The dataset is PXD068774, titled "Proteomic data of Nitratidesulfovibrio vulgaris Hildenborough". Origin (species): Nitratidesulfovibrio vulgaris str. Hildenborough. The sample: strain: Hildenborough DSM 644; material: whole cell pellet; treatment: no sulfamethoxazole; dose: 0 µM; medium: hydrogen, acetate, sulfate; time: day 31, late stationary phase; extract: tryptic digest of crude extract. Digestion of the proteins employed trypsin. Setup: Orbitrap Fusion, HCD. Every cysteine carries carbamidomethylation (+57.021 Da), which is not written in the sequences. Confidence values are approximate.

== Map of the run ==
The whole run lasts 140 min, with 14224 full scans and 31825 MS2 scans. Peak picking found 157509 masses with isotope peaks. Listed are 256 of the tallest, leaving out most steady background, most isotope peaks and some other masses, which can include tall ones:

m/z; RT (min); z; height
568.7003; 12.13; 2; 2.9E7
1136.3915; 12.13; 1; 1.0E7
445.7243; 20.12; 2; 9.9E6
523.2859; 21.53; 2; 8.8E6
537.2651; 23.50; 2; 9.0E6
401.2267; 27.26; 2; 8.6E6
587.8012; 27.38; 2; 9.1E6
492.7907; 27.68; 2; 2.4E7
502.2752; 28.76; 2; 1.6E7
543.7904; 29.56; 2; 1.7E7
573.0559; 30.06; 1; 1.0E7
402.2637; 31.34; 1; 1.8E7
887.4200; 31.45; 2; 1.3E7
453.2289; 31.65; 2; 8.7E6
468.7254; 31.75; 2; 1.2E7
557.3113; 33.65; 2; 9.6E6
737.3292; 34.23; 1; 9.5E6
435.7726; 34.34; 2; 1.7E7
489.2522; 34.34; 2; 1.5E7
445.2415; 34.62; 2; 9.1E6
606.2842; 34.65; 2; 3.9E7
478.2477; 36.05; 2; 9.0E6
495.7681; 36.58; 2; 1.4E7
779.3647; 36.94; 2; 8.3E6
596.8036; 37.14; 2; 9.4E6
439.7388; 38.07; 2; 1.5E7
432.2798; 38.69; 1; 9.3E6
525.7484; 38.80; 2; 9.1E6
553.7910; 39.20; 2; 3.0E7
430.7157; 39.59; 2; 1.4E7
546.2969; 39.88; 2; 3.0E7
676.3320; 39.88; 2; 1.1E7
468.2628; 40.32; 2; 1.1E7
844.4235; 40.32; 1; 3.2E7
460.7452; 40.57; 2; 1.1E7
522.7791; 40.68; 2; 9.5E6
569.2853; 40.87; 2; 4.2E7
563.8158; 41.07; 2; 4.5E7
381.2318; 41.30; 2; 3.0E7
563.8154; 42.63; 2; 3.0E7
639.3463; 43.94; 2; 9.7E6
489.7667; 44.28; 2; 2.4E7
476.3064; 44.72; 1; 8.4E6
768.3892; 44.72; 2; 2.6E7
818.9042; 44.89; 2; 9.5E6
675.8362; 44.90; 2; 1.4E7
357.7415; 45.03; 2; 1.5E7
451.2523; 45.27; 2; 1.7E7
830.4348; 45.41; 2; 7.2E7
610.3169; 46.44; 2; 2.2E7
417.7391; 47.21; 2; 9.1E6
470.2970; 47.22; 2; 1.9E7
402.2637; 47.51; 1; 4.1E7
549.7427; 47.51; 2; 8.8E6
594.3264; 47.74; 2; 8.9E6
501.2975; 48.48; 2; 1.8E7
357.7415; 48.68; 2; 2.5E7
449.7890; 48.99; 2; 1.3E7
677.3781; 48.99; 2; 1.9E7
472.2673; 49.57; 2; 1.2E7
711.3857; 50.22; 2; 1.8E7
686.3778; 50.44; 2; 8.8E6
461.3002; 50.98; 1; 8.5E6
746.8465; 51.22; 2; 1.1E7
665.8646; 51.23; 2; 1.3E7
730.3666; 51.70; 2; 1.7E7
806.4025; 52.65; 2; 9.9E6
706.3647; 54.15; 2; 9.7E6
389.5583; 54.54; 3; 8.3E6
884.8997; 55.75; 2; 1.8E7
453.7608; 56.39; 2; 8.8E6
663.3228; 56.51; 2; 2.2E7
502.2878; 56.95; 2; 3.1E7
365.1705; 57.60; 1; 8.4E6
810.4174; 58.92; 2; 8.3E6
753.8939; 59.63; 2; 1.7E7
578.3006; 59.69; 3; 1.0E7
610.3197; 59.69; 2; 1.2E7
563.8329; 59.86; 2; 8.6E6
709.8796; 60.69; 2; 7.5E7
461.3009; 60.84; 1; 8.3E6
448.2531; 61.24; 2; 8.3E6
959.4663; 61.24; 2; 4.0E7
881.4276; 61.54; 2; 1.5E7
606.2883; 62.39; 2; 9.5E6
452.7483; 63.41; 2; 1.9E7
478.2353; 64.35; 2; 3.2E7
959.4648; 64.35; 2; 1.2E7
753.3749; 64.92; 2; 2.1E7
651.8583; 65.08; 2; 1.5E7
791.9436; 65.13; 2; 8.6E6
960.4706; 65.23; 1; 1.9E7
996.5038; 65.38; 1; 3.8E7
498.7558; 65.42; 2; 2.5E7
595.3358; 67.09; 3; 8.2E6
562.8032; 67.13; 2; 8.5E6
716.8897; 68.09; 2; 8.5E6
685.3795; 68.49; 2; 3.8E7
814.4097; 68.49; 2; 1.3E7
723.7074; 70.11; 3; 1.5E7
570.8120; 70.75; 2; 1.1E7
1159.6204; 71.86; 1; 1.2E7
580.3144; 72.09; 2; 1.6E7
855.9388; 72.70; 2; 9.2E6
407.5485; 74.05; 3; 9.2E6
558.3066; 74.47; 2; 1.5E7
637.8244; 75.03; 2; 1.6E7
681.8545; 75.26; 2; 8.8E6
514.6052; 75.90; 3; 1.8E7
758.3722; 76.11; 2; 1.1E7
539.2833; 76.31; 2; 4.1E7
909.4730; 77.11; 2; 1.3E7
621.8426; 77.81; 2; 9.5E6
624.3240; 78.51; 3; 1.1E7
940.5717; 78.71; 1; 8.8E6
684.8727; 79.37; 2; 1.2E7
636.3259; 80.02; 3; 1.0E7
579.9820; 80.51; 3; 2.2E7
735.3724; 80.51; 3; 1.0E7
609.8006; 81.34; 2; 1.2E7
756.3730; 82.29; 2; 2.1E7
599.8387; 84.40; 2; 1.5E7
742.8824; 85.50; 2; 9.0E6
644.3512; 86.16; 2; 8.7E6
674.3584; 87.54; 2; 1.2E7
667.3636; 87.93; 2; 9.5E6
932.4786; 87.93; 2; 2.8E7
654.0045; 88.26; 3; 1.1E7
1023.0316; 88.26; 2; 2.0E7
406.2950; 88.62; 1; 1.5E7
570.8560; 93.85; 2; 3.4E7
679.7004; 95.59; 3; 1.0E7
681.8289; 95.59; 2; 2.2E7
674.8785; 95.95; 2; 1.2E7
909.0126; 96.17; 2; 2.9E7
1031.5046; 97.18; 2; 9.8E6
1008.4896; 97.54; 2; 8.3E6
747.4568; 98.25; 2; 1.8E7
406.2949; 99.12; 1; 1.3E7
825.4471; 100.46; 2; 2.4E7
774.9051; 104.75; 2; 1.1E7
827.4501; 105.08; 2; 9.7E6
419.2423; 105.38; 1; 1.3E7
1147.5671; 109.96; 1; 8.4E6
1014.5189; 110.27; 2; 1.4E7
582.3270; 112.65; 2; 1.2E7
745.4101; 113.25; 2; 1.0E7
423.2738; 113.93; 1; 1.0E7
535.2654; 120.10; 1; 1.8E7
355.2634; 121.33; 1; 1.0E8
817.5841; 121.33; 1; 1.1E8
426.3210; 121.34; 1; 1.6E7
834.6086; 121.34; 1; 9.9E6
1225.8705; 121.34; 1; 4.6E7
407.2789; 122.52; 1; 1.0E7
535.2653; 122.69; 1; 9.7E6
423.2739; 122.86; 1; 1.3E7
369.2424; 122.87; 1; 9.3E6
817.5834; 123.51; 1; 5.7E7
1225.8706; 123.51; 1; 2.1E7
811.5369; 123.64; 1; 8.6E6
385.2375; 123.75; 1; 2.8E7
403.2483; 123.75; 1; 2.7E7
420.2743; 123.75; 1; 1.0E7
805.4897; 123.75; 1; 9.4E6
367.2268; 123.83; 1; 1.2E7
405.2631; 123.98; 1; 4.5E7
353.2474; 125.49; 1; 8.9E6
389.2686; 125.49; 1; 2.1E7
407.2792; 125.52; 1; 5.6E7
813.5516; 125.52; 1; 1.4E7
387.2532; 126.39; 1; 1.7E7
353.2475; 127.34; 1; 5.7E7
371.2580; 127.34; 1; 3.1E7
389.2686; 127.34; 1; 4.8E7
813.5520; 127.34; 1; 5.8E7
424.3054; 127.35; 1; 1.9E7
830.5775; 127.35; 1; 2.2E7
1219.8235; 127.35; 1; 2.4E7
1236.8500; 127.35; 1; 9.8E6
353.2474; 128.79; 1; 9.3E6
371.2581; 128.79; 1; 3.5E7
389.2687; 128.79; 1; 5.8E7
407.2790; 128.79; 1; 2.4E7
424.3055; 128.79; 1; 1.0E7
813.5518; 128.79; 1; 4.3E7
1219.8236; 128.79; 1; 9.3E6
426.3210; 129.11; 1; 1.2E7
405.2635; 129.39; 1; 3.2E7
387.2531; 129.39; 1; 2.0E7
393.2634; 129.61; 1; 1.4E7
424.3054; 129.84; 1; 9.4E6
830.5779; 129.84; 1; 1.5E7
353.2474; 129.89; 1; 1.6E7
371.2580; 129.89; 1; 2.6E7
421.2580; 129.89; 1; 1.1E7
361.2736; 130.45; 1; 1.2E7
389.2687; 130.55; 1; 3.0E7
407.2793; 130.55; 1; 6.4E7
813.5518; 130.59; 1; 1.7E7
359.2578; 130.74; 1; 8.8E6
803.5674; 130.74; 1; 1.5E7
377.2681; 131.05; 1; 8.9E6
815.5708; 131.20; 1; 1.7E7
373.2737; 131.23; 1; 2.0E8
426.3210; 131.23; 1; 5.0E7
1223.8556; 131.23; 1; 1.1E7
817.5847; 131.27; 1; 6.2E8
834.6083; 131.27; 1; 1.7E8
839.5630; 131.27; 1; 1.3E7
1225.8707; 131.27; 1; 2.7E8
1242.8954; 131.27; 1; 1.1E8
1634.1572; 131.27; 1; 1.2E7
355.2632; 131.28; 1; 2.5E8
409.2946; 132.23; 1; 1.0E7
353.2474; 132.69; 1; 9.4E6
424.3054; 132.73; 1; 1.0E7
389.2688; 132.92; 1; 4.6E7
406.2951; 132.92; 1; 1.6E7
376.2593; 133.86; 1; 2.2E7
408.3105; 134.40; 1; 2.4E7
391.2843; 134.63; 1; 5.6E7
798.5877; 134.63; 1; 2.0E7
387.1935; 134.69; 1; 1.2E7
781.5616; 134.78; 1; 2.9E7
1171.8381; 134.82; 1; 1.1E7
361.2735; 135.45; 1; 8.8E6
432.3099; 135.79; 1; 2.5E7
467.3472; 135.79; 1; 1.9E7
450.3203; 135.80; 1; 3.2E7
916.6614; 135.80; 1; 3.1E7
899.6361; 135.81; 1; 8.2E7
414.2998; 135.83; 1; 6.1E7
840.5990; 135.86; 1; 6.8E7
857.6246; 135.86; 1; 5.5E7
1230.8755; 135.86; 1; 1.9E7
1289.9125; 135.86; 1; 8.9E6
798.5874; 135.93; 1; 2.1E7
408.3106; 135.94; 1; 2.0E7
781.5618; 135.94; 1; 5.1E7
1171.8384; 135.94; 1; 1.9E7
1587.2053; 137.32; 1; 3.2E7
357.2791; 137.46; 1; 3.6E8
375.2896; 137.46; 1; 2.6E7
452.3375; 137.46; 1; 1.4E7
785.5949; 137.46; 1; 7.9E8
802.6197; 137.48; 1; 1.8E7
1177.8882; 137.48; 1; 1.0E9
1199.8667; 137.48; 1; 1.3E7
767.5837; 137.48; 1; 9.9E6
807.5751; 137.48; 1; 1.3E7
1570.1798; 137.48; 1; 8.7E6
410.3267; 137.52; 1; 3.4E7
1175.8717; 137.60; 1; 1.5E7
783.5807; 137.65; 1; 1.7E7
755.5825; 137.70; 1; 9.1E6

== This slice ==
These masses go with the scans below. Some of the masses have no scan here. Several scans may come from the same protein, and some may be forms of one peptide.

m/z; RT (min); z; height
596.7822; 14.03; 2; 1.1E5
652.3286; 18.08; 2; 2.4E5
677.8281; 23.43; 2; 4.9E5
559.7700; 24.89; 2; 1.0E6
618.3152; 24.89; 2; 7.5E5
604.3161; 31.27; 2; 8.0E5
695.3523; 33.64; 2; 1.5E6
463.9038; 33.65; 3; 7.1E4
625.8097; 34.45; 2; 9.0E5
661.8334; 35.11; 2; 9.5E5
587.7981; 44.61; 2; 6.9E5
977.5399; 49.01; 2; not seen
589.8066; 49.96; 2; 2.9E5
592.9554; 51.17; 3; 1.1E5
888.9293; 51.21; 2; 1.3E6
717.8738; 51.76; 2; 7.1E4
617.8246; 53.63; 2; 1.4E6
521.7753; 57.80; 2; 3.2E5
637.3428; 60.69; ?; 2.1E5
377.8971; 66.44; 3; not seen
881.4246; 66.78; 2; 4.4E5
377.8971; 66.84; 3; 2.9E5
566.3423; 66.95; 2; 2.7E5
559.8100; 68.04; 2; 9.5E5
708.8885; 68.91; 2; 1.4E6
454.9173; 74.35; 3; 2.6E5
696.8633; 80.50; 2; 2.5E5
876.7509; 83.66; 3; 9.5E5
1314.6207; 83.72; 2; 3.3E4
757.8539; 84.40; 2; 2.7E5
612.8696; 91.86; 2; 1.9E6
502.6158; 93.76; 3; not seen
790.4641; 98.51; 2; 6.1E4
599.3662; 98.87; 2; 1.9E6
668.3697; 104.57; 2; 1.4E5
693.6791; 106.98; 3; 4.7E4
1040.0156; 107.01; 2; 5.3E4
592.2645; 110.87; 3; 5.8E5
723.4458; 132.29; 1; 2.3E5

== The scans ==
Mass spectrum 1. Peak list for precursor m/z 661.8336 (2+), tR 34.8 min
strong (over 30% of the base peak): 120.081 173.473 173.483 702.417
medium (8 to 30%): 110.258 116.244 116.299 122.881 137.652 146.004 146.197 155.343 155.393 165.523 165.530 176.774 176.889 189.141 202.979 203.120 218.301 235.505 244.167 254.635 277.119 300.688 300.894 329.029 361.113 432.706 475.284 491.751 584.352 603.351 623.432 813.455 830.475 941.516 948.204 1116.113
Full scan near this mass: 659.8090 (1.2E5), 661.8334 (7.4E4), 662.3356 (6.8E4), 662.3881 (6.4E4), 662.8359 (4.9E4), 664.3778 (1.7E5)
Suggested sequence: ESFEQVQQTVK
How sure: highly likely
Alternative assignments: none
Peaks accounted for: immonium F 120.081, y4 475.284, y5 603.351, y6 702.417, y7-NH3 813.455, y7 830.475, y8-H2O 941.516

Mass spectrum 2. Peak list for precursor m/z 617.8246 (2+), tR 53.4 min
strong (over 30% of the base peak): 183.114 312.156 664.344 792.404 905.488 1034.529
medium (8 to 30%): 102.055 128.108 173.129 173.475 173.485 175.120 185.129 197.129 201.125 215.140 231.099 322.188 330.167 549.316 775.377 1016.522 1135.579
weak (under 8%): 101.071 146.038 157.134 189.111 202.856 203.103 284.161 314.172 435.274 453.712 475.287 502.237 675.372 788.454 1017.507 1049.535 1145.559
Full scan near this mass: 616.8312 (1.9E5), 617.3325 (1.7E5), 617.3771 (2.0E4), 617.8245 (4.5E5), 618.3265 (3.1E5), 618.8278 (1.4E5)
Suggested sequence: VTEIQDNLFR
How sure: almost certain
Alternative assignments: none
Peaks accounted for: immonium Q 101.071, immonium E 102.055, a2 173.129, y1 175.120, b2-H2O 183.114, b2 201.125, int(TE-CO) 203.103, int(TE) 231.099, b3-H2O 312.156, y2 322.188, b3 330.167, y3 435.274, y4 549.316, y5 664.344, y6-NH3 775.377, y6 792.404, y7 905.488, y8-H2O 1016.522, y8-NH3 1017.507, y8 1034.529, y9 1135.579

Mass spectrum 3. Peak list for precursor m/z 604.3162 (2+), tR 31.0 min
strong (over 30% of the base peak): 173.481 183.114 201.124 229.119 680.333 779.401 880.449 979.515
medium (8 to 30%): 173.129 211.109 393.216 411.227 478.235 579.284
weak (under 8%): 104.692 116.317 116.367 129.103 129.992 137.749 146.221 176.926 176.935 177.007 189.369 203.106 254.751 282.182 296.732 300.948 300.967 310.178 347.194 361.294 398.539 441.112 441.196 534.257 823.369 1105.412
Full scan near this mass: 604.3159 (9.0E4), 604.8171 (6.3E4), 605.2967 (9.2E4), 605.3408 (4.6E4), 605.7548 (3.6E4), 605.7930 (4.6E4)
Suggested sequence: EVVTVTTMAEK
How sure: almost certain
Alternative assignments: none
Peaks accounted for: y1-H2O 129.103, a2 201.124, b2-H2O 211.109, b2 229.119, b3-H2O 310.178, y3 347.194, b4-H2O 411.227, y4 478.235, y5 579.284, y6 680.333, y7 779.401, y8 880.449, y9 979.515

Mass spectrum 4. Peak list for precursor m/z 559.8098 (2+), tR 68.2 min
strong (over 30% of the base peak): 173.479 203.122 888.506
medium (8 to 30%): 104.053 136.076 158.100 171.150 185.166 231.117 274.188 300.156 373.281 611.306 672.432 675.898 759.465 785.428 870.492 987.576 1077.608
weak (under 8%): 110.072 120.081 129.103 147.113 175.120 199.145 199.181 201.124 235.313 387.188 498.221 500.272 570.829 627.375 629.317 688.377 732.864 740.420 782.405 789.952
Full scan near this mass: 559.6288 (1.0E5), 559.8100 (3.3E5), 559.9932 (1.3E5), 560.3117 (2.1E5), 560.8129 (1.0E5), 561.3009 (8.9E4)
Suggested sequence: MVESLGELIK
How sure: almost certain
Alternative assignments: none
Peaks accounted for: immonium M 104.053, y1-H2O 129.103, y1 147.113, int(SL) 201.124, a2 203.122, b2 231.117, int(LGE) 300.156, y3 373.281, int(ESLG) 387.188, y6 672.432, y7 759.465, y8-H2O 870.492, y8 888.506, y9 987.576

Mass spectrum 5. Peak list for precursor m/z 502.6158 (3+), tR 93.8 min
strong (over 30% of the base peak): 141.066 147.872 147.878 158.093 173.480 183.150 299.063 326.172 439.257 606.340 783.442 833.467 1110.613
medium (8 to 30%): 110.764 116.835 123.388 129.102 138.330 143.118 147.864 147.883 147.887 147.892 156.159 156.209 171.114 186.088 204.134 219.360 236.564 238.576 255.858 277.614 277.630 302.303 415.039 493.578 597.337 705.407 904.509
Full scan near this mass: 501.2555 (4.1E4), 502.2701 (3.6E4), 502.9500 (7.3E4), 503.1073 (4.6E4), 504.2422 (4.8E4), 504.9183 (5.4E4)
Suggested sequence: NAPIDLVSVAEHLK
How sure: highly likely
Alternative assignments: none
Peaks accounted for: y1-H2O 129.102, a2 158.093, b2 186.088, int(PID) 326.172, int(PIDL) 439.257, y5 597.337, b7-H2O 705.407, y7 783.442, y10 1110.613

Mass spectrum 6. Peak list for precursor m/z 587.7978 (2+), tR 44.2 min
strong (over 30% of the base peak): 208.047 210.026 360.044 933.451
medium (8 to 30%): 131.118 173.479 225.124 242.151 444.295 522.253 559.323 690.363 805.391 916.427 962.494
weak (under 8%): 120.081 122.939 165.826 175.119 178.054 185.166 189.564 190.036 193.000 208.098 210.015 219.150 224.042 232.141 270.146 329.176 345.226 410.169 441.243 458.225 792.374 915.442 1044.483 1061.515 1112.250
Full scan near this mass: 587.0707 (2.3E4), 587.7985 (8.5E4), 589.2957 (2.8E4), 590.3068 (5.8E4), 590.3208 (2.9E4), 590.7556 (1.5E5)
Suggested sequence: LQQDMDVLGR
How sure: almost certain
Alternative assignments: none
Peaks accounted for: y1 175.119, b2-NH3 225.124, y2 232.141, b2 242.151, y3 345.226, y4 444.295, y8-H2O++ 458.225, y9-H2O++ 522.253, y5 559.323, y6 690.363, y7 805.391, y8-H2O 915.442, y8-NH3 916.427, y8 933.451, y9-NH3 1044.483, y9 1061.515

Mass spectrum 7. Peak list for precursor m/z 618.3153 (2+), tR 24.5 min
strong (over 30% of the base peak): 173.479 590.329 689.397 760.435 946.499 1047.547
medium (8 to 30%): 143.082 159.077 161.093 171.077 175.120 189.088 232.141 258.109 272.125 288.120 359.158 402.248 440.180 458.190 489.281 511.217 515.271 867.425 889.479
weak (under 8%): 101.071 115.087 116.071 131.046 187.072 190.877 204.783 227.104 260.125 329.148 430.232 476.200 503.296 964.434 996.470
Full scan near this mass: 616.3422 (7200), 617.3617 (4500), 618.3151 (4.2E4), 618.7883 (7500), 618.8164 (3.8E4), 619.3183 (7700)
Suggested sequence: STTGEAVTSAVGR
How sure: almost certain
Alternative assignments: none
Peaks accounted for: int(TG) 159.077, a2 161.093, b2-H2O 171.077, y1 175.120, int(GE) 187.072, b2 189.088, y2 232.141, int(GEA) 258.109, int(TTG) 260.125, b3-H2O 272.125, int(TGE) 288.120, b4-H2O 329.148, int(TGEA) 359.158, y4 402.248, b5-H2O 458.190, b5 476.200, y5 489.281, y11-H2O++ 515.271, y6 590.329, y7 689.397, y8 760.435, y9 889.479, y10 946.499, y11 1047.547

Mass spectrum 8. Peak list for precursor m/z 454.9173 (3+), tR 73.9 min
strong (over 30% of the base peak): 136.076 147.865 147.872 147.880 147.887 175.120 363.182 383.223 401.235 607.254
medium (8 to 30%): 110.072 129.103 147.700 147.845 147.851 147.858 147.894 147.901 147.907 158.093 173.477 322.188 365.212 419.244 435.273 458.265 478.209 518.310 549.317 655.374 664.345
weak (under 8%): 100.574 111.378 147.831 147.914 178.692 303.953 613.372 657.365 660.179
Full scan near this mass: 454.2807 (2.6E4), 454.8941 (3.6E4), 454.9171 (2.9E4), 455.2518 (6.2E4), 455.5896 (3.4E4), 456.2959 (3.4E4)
Relative to scan 2, the neutral mass is about 128.10 Da heavier. Recurring here: scan 2's y1, y2, y3, y4 and y5. Shifted by that mass: scan 2's b3 to 458.265 (b4 here).
Suggested sequence: KVTEIQDNLFR
How sure: highly likely
Alternative assignments: none
Peaks accounted for: y1-NH3 158.093, y1 175.120, y2 322.188, y3 435.273, b4 458.265, y4 549.317, y5 664.345

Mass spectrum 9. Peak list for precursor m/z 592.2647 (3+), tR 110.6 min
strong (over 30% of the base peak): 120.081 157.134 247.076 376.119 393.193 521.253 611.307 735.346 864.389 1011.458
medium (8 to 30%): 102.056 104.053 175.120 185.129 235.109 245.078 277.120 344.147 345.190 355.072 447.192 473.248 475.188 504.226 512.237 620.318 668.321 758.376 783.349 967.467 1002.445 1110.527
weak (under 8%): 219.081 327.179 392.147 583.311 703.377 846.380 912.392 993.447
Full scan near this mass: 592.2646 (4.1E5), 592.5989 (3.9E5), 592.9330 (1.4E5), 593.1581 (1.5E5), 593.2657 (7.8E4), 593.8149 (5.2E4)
Suggested sequence: unknown

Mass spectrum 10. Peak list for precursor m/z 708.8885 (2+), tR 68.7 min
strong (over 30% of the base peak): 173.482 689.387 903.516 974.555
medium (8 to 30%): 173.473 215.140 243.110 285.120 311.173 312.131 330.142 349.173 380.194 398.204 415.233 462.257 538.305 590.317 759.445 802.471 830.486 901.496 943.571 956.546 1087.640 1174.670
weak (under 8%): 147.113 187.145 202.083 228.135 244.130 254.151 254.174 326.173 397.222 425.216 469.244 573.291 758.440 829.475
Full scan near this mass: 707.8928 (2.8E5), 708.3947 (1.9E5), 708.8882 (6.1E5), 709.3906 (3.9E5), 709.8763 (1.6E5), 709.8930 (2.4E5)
Suggested sequence: AGNSLATIVQLSDK
How sure: almost certain
Alternative assignments: none
Peaks accounted for: y1 147.113, int(TI-CO) 187.145, int(NS) 202.083, int(TI) 215.140, int(VQ) 228.135, b3 243.110, y2-H2O 244.130, b4-H2O 312.131, b4 330.142, y3 349.173, b5-H2O 425.216, y4 462.257, y5-NH3 573.291, y5 590.317, y6 689.387, y7 802.471, y8 903.516, y9-H2O 956.546, y9 974.555, y10 1087.640, y11 1174.670

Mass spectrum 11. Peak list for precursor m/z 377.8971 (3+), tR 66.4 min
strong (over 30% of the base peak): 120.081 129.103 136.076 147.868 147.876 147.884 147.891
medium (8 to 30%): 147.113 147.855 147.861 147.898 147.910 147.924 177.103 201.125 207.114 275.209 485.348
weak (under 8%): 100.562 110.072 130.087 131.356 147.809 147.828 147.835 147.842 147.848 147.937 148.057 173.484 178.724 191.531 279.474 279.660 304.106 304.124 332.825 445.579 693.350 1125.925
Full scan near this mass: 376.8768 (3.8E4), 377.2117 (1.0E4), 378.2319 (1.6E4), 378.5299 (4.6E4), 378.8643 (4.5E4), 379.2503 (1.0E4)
Suggested sequence: AYEVLAPLKK
How sure: highly likely
Alternative assignments: none
Peaks accounted for: y1-H2O 129.103, y1-NH3 130.087, immonium Y 136.076, y1 147.113, a2 207.114, y2 275.209, y4 485.348

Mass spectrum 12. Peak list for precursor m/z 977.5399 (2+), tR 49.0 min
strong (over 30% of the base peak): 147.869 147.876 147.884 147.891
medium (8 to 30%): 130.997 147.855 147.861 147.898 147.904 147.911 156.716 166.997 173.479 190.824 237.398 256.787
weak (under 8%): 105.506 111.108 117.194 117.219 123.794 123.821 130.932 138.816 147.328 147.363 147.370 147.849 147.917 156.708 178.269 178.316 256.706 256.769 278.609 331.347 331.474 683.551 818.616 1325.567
Suggested sequence: not identified

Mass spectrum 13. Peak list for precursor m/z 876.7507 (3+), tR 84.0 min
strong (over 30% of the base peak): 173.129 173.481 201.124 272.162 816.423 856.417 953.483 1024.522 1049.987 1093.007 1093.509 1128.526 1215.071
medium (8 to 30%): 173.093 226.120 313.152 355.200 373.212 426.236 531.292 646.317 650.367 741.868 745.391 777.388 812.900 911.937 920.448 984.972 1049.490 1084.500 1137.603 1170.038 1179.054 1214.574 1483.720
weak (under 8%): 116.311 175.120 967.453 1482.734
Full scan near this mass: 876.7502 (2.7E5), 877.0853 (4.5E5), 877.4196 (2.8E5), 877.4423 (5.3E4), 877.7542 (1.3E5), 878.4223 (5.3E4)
Suggested sequence: SIATASEEQSAASEEIAHAVDEINR
How sure: almost certain
Alternative assignments: none
Peaks accounted for: int(AT) 173.093, a2 173.129, y1 175.120, b2 201.124, b3 272.162, b4-H2O 355.200, b4 373.212, b5-H2O 426.236, y4 531.292, y5 646.317, y13++ 741.868, y6 745.391, y14++ 777.388, y15++ 812.900, y7 816.423, y16++ 856.417, y17-NH3++ 911.937, y17++ 920.448, y8 953.483, y18++ 984.972, y9 1024.522, b21++ 1049.490, b21++ isotope 1049.987, y20-NH3++ 1084.500, y20++ 1093.007, y20++ isotope 1093.509, y21++ 1128.526, y10 1137.603, y22-H2O++ 1170.038, y22++ 1179.054, y23++ 1214.574, y23++ isotope 1215.071, y13 1482.734

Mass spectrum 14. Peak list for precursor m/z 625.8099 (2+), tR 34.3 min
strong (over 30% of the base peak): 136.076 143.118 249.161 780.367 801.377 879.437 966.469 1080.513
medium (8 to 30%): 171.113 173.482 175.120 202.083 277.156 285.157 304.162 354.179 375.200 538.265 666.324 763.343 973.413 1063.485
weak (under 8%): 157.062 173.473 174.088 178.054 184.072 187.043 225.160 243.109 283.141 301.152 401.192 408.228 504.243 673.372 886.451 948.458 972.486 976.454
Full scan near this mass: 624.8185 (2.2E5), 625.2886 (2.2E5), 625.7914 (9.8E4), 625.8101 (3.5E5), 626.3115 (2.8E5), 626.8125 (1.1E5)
Suggested sequence: GINSVNQYAER
How sure: almost certain
Alternative assignments: none
Peaks accounted for: immonium Y 136.076, a2 143.118, b2 171.113, int(NS-CO) 174.088, y1 175.120, int(NS-H2O) 184.072, int(NS) 202.083, int(NQ) 243.109, int(NSV-H2O) 283.141, b3 285.157, int(NSV) 301.152, y2 304.162, b4-H2O 354.179, y3 375.200, y4 538.265, y5 666.324, y6-NH3 763.343, y6 780.367, y7 879.437, y8-H2O 948.458, y8 966.469, y9-NH3 1063.485, y9 1080.513

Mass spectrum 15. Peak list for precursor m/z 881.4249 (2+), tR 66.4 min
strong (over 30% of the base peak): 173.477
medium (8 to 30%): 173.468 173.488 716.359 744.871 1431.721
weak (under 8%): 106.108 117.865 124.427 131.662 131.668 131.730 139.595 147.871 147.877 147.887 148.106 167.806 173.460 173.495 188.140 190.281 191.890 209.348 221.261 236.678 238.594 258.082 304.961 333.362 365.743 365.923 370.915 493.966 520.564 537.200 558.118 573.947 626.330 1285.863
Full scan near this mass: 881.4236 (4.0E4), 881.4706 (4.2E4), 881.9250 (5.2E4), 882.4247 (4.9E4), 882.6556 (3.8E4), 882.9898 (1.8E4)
Suggested sequence: unidentified

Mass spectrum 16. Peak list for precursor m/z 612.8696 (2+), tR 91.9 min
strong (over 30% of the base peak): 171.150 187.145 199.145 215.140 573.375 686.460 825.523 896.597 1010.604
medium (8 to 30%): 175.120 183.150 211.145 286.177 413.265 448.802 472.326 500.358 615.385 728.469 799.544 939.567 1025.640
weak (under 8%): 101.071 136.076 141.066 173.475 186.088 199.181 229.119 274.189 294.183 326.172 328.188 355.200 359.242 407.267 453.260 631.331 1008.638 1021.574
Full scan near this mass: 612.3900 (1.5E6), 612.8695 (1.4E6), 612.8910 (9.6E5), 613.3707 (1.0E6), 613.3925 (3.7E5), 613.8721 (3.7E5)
Suggested sequence: TIANPIDLLVR
How sure: almost certain
Alternative assignments: none
Peaks accounted for: y1 175.120, int(PI-CO) 183.150, int(AN) 186.088, a2 187.145, int(PI) 211.145, b2 215.140, int(ID) 229.119, y2 274.189, b3 286.177, int(PID) 326.172, y7++ 413.265, y4 500.358, y5 615.385, y6 728.469, y7 825.523, y8 939.567, y9 1010.604
Probably mixed in: VVEPLITLALR, 2+, precursor 612.39. Ions: b2 199.145, b3 328.188, y3 359.242, y4 472.326, y5 573.375, y6 686.460, y7 799.544, y8 896.597, y9 1025.640

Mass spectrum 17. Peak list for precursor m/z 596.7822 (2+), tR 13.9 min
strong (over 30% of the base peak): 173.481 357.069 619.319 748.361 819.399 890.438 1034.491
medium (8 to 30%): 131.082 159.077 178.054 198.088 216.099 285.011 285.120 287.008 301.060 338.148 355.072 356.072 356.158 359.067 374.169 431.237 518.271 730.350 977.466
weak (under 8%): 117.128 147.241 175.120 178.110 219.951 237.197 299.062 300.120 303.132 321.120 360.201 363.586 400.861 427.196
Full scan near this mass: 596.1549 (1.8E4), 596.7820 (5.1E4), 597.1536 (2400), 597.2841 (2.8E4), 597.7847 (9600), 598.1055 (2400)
Suggested sequence: SAGSAAETSANAR
How sure: almost certain
Alternative assignments: none
Peaks accounted for: a2 131.082, b2 159.077, y1 175.120, b3-H2O 198.088, b3 216.099, b4-H2O 285.120, b4 303.132, b5-H2O 356.158, y3 360.201, b5 374.169, b6-H2O 427.196, y4 431.237, y5 518.271, y6 619.319, y7-H2O 730.350, y7 748.361, y8 819.399, y9 890.438, y10 977.466, y11 1034.491

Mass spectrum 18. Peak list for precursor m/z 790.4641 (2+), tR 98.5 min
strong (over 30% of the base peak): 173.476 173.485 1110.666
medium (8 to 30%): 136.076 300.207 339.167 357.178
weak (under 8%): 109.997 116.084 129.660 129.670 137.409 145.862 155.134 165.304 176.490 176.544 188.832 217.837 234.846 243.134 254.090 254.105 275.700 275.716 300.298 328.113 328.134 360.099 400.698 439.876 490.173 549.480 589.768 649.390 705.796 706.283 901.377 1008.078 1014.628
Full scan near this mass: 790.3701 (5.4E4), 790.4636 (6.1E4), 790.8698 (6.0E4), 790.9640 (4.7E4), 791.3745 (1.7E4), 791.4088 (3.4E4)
Suggested sequence: ELNIPVIALSQLNR
How sure: about even
Alternative assignments: none
Peaks accounted for: b2 243.134, b3-H2O 339.167, b3 357.178, y10 1110.666

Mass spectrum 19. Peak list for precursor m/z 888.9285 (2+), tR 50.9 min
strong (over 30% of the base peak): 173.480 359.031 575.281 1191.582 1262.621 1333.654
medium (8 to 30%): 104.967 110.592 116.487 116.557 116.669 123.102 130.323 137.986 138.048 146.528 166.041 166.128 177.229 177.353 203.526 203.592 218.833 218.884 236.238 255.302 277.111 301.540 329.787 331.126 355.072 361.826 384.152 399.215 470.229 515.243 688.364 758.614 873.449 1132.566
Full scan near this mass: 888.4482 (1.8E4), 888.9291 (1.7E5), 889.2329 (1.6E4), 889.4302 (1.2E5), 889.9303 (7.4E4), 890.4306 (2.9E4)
Suggested sequence: ASGDIAAGNFNALPESSR
How sure: highly likely
Alternative assignments: none
Peaks accounted for: b4 331.126, b6 515.243, y5 575.281, y6 688.364, y8 873.449, y11 1191.582, y12 1262.621, y13 1333.654

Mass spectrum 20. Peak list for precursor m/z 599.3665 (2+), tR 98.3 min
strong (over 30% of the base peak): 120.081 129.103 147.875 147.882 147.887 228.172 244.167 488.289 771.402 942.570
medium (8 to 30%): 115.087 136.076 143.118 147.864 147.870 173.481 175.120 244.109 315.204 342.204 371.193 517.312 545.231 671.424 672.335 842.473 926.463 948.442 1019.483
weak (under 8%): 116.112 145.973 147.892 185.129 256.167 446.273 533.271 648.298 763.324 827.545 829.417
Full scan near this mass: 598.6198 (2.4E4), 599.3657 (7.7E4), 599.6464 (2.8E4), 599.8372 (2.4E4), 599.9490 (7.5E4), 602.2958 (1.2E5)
Suggested sequence: GIAEIIIGKQR
How sure: more likely than not
Alternative assignments: none
Peaks accounted for: a2 143.118, y1 175.120, b4 371.193, y4 488.289, y7 827.545

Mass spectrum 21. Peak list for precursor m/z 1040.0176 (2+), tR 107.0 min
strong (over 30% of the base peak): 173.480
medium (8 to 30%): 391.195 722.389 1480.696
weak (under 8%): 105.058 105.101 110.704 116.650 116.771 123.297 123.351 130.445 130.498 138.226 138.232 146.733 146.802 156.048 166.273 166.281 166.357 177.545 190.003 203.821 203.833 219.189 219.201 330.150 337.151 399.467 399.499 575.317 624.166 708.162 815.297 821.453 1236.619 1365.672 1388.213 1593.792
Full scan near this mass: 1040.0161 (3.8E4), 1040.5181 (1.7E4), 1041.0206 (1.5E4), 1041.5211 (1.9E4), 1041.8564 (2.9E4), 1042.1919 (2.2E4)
Suggested sequence: EVGSLLDESEQAVFAISER
How sure: highly likely
Alternative assignments: none
Peaks accounted for: y3 391.195, y5 575.317, y6 722.389, y7 821.453, y11 1236.619, y12 1365.672, y13 1480.696, y14 1593.792

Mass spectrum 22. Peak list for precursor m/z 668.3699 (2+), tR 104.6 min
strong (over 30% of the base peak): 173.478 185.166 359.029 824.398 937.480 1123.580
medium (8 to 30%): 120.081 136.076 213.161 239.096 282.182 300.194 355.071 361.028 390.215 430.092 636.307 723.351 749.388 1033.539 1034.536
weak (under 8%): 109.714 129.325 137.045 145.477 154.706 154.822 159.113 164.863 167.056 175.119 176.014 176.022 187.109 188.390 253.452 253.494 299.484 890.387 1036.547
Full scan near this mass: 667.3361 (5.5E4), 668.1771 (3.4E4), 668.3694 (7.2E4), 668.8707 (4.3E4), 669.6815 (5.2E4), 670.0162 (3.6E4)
Suggested sequence: LVSVLTGFEGWK
How sure: almost certain
Alternative assignments: none
Peaks accounted for: immonium F 120.081, int(VS-CO) 159.113, a2 185.166, int(VS) 187.109, b2 213.161, b3-H2O 282.182, b3 300.194, y3 390.215, y6 723.351, y7 824.398, y8 937.480, y9 1036.547, y10 1123.580

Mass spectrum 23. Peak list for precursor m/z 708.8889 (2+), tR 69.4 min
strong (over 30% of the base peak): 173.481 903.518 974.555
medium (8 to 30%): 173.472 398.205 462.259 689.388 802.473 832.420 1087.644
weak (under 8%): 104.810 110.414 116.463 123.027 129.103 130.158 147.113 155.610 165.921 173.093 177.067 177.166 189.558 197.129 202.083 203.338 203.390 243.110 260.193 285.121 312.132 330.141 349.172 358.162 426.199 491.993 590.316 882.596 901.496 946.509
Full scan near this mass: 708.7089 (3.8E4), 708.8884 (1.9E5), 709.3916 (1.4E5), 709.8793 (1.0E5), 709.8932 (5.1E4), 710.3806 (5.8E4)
Same precursor as scan 10. Shared peaks include that scan's y3, y4, y5, y6, y7, y8, y9 and y10.
Suggested sequence: AGNSLATIVQLSDK
How sure: almost certain
Alternative assignments: none
Peaks accounted for: y1-H2O 129.103, y1 147.113, int(AT) 173.093, int(NS) 202.083, b3 243.110, b4-H2O 312.132, b4 330.141, y3 349.172, b5-NH3 426.199, y4 462.259, y5 590.316, y6 689.388, y7 802.473, y8 903.518, y9 974.555, y10 1087.644

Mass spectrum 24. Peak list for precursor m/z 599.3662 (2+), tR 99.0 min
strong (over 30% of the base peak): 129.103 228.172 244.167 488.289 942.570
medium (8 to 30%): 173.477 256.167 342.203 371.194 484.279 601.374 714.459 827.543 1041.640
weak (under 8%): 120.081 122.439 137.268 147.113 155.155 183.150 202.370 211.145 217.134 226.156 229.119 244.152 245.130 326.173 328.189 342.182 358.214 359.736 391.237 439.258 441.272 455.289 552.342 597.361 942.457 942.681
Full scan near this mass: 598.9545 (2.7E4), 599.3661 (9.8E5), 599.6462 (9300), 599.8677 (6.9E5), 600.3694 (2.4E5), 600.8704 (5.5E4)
Suggested sequence: GIAEIIIGKQR
How sure: highly likely
Alternative assignments: none
Peaks accounted for: b4 371.194, b5 484.279, y4 488.289, b6 597.361, y5 601.374, y6 714.459, y7 827.543

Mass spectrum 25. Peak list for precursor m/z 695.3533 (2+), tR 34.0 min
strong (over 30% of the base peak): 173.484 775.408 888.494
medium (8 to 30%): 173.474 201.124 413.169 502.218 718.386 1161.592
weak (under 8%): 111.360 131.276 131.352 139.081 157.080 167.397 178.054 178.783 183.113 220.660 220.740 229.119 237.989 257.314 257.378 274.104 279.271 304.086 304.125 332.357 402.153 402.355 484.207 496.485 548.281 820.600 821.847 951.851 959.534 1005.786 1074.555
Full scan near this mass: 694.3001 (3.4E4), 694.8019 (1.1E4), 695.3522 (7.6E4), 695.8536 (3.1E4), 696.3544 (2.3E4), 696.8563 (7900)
Suggested sequence: EVSDAIGGIQSGTR
How sure: almost certain
Alternative assignments: none
Peaks accounted for: a2 201.124, b2 229.119, int(SDA) 274.104, b4-H2O 413.169, b5-H2O 484.207, b5 502.218, y5 548.281, y7 718.386, y8 775.408, y9 888.494, y10 959.534, y11 1074.555, y12 1161.592

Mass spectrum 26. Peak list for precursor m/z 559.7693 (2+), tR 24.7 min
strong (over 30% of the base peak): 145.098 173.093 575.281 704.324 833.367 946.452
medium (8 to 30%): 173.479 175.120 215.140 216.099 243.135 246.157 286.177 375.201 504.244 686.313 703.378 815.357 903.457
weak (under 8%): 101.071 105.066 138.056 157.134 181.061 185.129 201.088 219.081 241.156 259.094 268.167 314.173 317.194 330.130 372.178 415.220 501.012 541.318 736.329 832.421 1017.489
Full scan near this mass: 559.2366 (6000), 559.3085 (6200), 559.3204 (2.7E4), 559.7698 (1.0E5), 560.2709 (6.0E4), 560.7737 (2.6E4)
Suggested sequence: TALEEAEEAR
How sure: almost certain
Alternative assignments: none
Peaks accounted for: a2 145.098, int(AL-CO) 157.134, b2 173.093, y1 175.120, int(AL) 185.129, int(EA) 201.088, int(LE-CO) 215.140, int(LE) 243.135, y2 246.157, int(EE) 259.094, b3-H2O 268.167, b3 286.177, int(ALE) 314.173, int(EEA) 330.130, int(LEE) 372.178, y3 375.201, b4 415.220, y4 504.244, y5 575.281, y6-H2O 686.313, y6 704.324, y7-H2O 815.357, y7 833.367, y8 946.452, y9 1017.489

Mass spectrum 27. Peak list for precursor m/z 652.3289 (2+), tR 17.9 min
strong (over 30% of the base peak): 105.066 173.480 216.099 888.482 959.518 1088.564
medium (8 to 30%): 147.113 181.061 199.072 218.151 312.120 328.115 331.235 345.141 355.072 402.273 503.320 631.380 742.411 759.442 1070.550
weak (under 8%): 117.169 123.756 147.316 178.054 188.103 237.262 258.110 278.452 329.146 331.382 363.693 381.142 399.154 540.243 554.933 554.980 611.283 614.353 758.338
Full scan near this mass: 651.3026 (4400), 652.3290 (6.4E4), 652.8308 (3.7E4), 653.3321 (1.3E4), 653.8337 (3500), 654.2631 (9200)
Suggested sequence: SQEAEQQTALAK
How sure: almost certain
Alternative assignments: none
Peaks accounted for: y1 147.113, a2 188.103, b2-NH3 199.072, b2 216.099, y2 218.151, int(QE) 258.110, b3-NH3 328.115, int(QEA) 329.146, y3 331.235, b3 345.141, b4-NH3 399.154, y4 402.273, y5 503.320, y6-NH3 614.353, y6 631.380, y7-NH3 742.411, y7 759.442, y8 888.482, y9 959.518, y10-H2O 1070.550, y10 1088.564

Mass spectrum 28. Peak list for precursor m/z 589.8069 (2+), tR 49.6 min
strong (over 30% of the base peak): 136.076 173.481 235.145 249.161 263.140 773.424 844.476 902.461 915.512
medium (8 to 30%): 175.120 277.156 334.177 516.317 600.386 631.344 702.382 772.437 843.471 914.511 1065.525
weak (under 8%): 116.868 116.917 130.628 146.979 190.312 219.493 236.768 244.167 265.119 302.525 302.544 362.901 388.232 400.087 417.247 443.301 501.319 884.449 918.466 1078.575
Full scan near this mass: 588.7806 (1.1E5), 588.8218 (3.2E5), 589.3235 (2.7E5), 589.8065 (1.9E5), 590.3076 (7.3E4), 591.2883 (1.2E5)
Suggested sequence: LYEAADVLER
How sure: almost certain
Alternative assignments: none
Peaks accounted for: immonium Y 136.076, y1 175.120, a2 249.161, b2 277.156, y3 417.247, y4 516.317, y5 631.344, y6 702.382, y7 773.424, y8-H2O 884.449, y8 902.461, y9 1065.525
Probably mixed in: VYAAGDVIGGVR, 2+, precursor 588.82. Ions: b2 263.140, b3 334.177, y4 388.232, y5 501.319, y6 600.386, y8 772.437, y9 843.471, y10 914.511

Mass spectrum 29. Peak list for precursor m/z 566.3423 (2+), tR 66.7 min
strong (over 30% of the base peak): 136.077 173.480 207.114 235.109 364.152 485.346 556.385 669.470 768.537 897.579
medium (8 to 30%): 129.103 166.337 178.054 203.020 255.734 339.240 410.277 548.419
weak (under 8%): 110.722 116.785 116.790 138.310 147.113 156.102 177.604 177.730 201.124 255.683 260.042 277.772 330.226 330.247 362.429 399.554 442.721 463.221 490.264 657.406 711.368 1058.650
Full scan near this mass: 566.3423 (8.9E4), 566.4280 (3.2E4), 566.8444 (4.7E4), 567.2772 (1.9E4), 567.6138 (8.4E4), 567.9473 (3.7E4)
Suggested sequence: AYEVLAPLKK
How sure: almost certain
Alternative assignments: none
Peaks accounted for: y1-H2O 129.103, immonium Y 136.077, y1 147.113, a2 207.114, b2 235.109, int(PLK) 339.240, b3 364.152, int(APLK) 410.277, b4 463.221, y4 485.346, y5 556.385, y6 669.470, y7 768.537, y8 897.579

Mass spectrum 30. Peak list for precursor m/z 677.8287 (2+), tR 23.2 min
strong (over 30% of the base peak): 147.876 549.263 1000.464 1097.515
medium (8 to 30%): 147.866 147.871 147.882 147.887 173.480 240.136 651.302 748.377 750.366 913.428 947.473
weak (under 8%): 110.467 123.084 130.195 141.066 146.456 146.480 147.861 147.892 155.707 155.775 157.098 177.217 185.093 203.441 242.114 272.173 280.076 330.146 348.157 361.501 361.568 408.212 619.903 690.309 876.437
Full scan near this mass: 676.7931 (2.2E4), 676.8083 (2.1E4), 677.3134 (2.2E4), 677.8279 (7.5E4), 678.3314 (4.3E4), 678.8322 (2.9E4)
Suggested sequence: GTVPSYVNESSSK
How sure: almost certain
Alternative assignments: none
Peaks accounted for: b2-H2O 141.066, int(PS-CO) 157.098, int(PS) 185.093, b3-H2O 240.136, int(PSY-H2O) 330.146, int(PSY) 348.157, y4 408.212, y10++ 549.263, y6 651.302, int(PSYVNE) 690.309, y7 750.366, y8 913.428, y9 1000.464, y10 1097.515

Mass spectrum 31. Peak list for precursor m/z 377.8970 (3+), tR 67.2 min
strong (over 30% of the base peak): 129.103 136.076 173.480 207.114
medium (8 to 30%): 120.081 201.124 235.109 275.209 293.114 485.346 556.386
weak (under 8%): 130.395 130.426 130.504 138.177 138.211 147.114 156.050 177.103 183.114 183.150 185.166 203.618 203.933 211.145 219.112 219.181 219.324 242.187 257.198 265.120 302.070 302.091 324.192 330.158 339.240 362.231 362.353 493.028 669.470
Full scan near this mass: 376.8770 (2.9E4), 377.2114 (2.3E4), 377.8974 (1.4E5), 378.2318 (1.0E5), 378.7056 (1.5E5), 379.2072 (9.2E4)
The same precursor as scan 11. Recurring here: that scan's y1, y2 and y4.
Suggested sequence: AYEVLAPLKK
How sure: almost certain
Alternative assignments: none
Peaks accounted for: y1-H2O 129.103, immonium Y 136.076, y1 147.114, a2 207.114, b2 235.109, y2-H2O 257.198, y2 275.209, int(PLK) 339.240, y4 485.346, y5 556.386, y6 669.470

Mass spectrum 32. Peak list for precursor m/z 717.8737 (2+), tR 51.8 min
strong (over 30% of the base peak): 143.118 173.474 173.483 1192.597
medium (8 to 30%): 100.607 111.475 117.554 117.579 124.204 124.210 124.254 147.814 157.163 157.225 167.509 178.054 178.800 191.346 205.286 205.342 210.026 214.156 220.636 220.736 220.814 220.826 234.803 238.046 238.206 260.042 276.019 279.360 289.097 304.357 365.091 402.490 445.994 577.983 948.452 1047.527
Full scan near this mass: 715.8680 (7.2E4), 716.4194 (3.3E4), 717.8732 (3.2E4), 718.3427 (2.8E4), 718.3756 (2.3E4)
Suggested sequence: not identified

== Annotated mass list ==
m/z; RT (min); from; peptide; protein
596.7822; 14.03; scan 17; SAGSAAETSANAR; Methyl-accepting chemotaxis protein (Q72AY3)
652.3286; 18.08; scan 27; SQEAEQQTALAK; Methyl-accepting chemotaxis protein (Q72AY3)
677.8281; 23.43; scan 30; GTVPSYVNESSSK; Methyl-accepting chemotaxis protein (Q72AY3)
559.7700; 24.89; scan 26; TALEEAEEAR; Methyl-accepting chemotaxis protein (Q72AY3)
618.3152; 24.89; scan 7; STTGEAVTSAVGR; Methyl-accepting chemotaxis protein (Q72AY3)
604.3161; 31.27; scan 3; EVVTVTTMAEK; Methyl-accepting chemotaxis protein (Q72AY3)
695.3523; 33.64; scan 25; EVSDAIGGIQSGTR; Methyl-accepting chemotaxis protein (Q72AY3)
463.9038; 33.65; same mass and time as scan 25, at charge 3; EVSDAIGGIQSGTR; Methyl-accepting chemotaxis protein (Q72AY3)
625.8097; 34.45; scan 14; GINSVNQYAER; Methyl-accepting chemotaxis protein (Q72AY3)
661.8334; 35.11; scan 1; ESFEQVQQTVK; Methyl-accepting chemotaxis protein (Q72AY3)
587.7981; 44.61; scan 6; LQQDMDVLGR; Methyl-accepting chemotaxis protein (Q72AY3)
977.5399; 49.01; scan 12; unlabelled; -
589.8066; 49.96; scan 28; LYEAADVLER; dnaB
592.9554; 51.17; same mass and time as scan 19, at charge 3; ASGDIAAGNFNALPESSR; Methyl-accepting chemotaxis protein (Q72AY3)
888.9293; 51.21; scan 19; ASGDIAAGNFNALPESSR; Methyl-accepting chemotaxis protein (Q72AY3)
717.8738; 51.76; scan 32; unlabelled; -
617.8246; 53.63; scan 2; VTEIQDNLFR; Methyl-accepting chemotaxis protein (Q72AY3)
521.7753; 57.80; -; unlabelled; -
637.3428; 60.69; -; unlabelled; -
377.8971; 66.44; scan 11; AYEVLAPLKK; Methyl-accepting chemotaxis protein (Q72AY3)
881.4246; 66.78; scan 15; unlabelled; -
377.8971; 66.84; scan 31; AYEVLAPLKK; Methyl-accepting chemotaxis protein (Q72AY3)
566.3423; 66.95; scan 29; AYEVLAPLKK; Methyl-accepting chemotaxis protein (Q72AY3)
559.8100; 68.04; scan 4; MVESLGELIK; Methyl-accepting chemotaxis protein (Q72AY3)
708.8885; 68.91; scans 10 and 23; AGNSLATIVQLSDK; Methyl-accepting chemotaxis protein (Q72AY3)
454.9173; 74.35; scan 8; KVTEIQDNLFR; Methyl-accepting chemotaxis protein (Q72AY3)
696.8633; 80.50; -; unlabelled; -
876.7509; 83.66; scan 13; SIATASEEQSAASEEIAHAVDEINR; Methyl-accepting chemotaxis protein (Q72AY3)
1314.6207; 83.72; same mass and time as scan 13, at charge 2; SIATASEEQSAASEEIAHAVDEINR; Methyl-accepting chemotaxis protein (Q72AY3)
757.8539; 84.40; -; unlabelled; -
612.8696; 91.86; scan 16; TIANPIDLLVR; Methyl-accepting chemotaxis protein (Q72AY3)
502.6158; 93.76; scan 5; NAPIDLVSVAEHLK; dnaB
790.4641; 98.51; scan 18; ELNIPVIALSQLNR (uncertain); dnaB, if the peptide is right
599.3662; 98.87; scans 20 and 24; GIAEIIIGKQR; dnaB
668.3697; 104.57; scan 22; LVSVLTGFEGWK; Methyl-accepting chemotaxis protein (Q72AY3)
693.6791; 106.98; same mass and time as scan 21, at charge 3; EVGSLLDESEQAVFAISER; dnaB
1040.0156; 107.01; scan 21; EVGSLLDESEQAVFAISER; dnaB
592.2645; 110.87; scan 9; unlabelled; -
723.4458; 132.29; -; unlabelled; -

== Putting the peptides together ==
- Scans 1, 2, 3, 4, 6, 7, 8, 10, 11, 13, 14, 16, 17, 19, 22, 23, 25, 26, 27, 29, 30 and 31: 19 peptides of Methyl-accepting chemotaxis protein (DVU_1857, Q72AY3). These scans cover residues 78-90, 104-113, 167-179, 237-247, 267-278, 320-348, 363-372, 378-399, 469-481, 497-517, 577-626 and 633-657 of its 695 residues.
- Scans 5, 21, 24 and 28: 4 peptides of Replicative DNA helicase (dnaB, Q72DH0). These scans cover residues 99-112, 172-190, 313-322 and 448-458 of its 493 residues. Scans 18 and 20 may belong here too.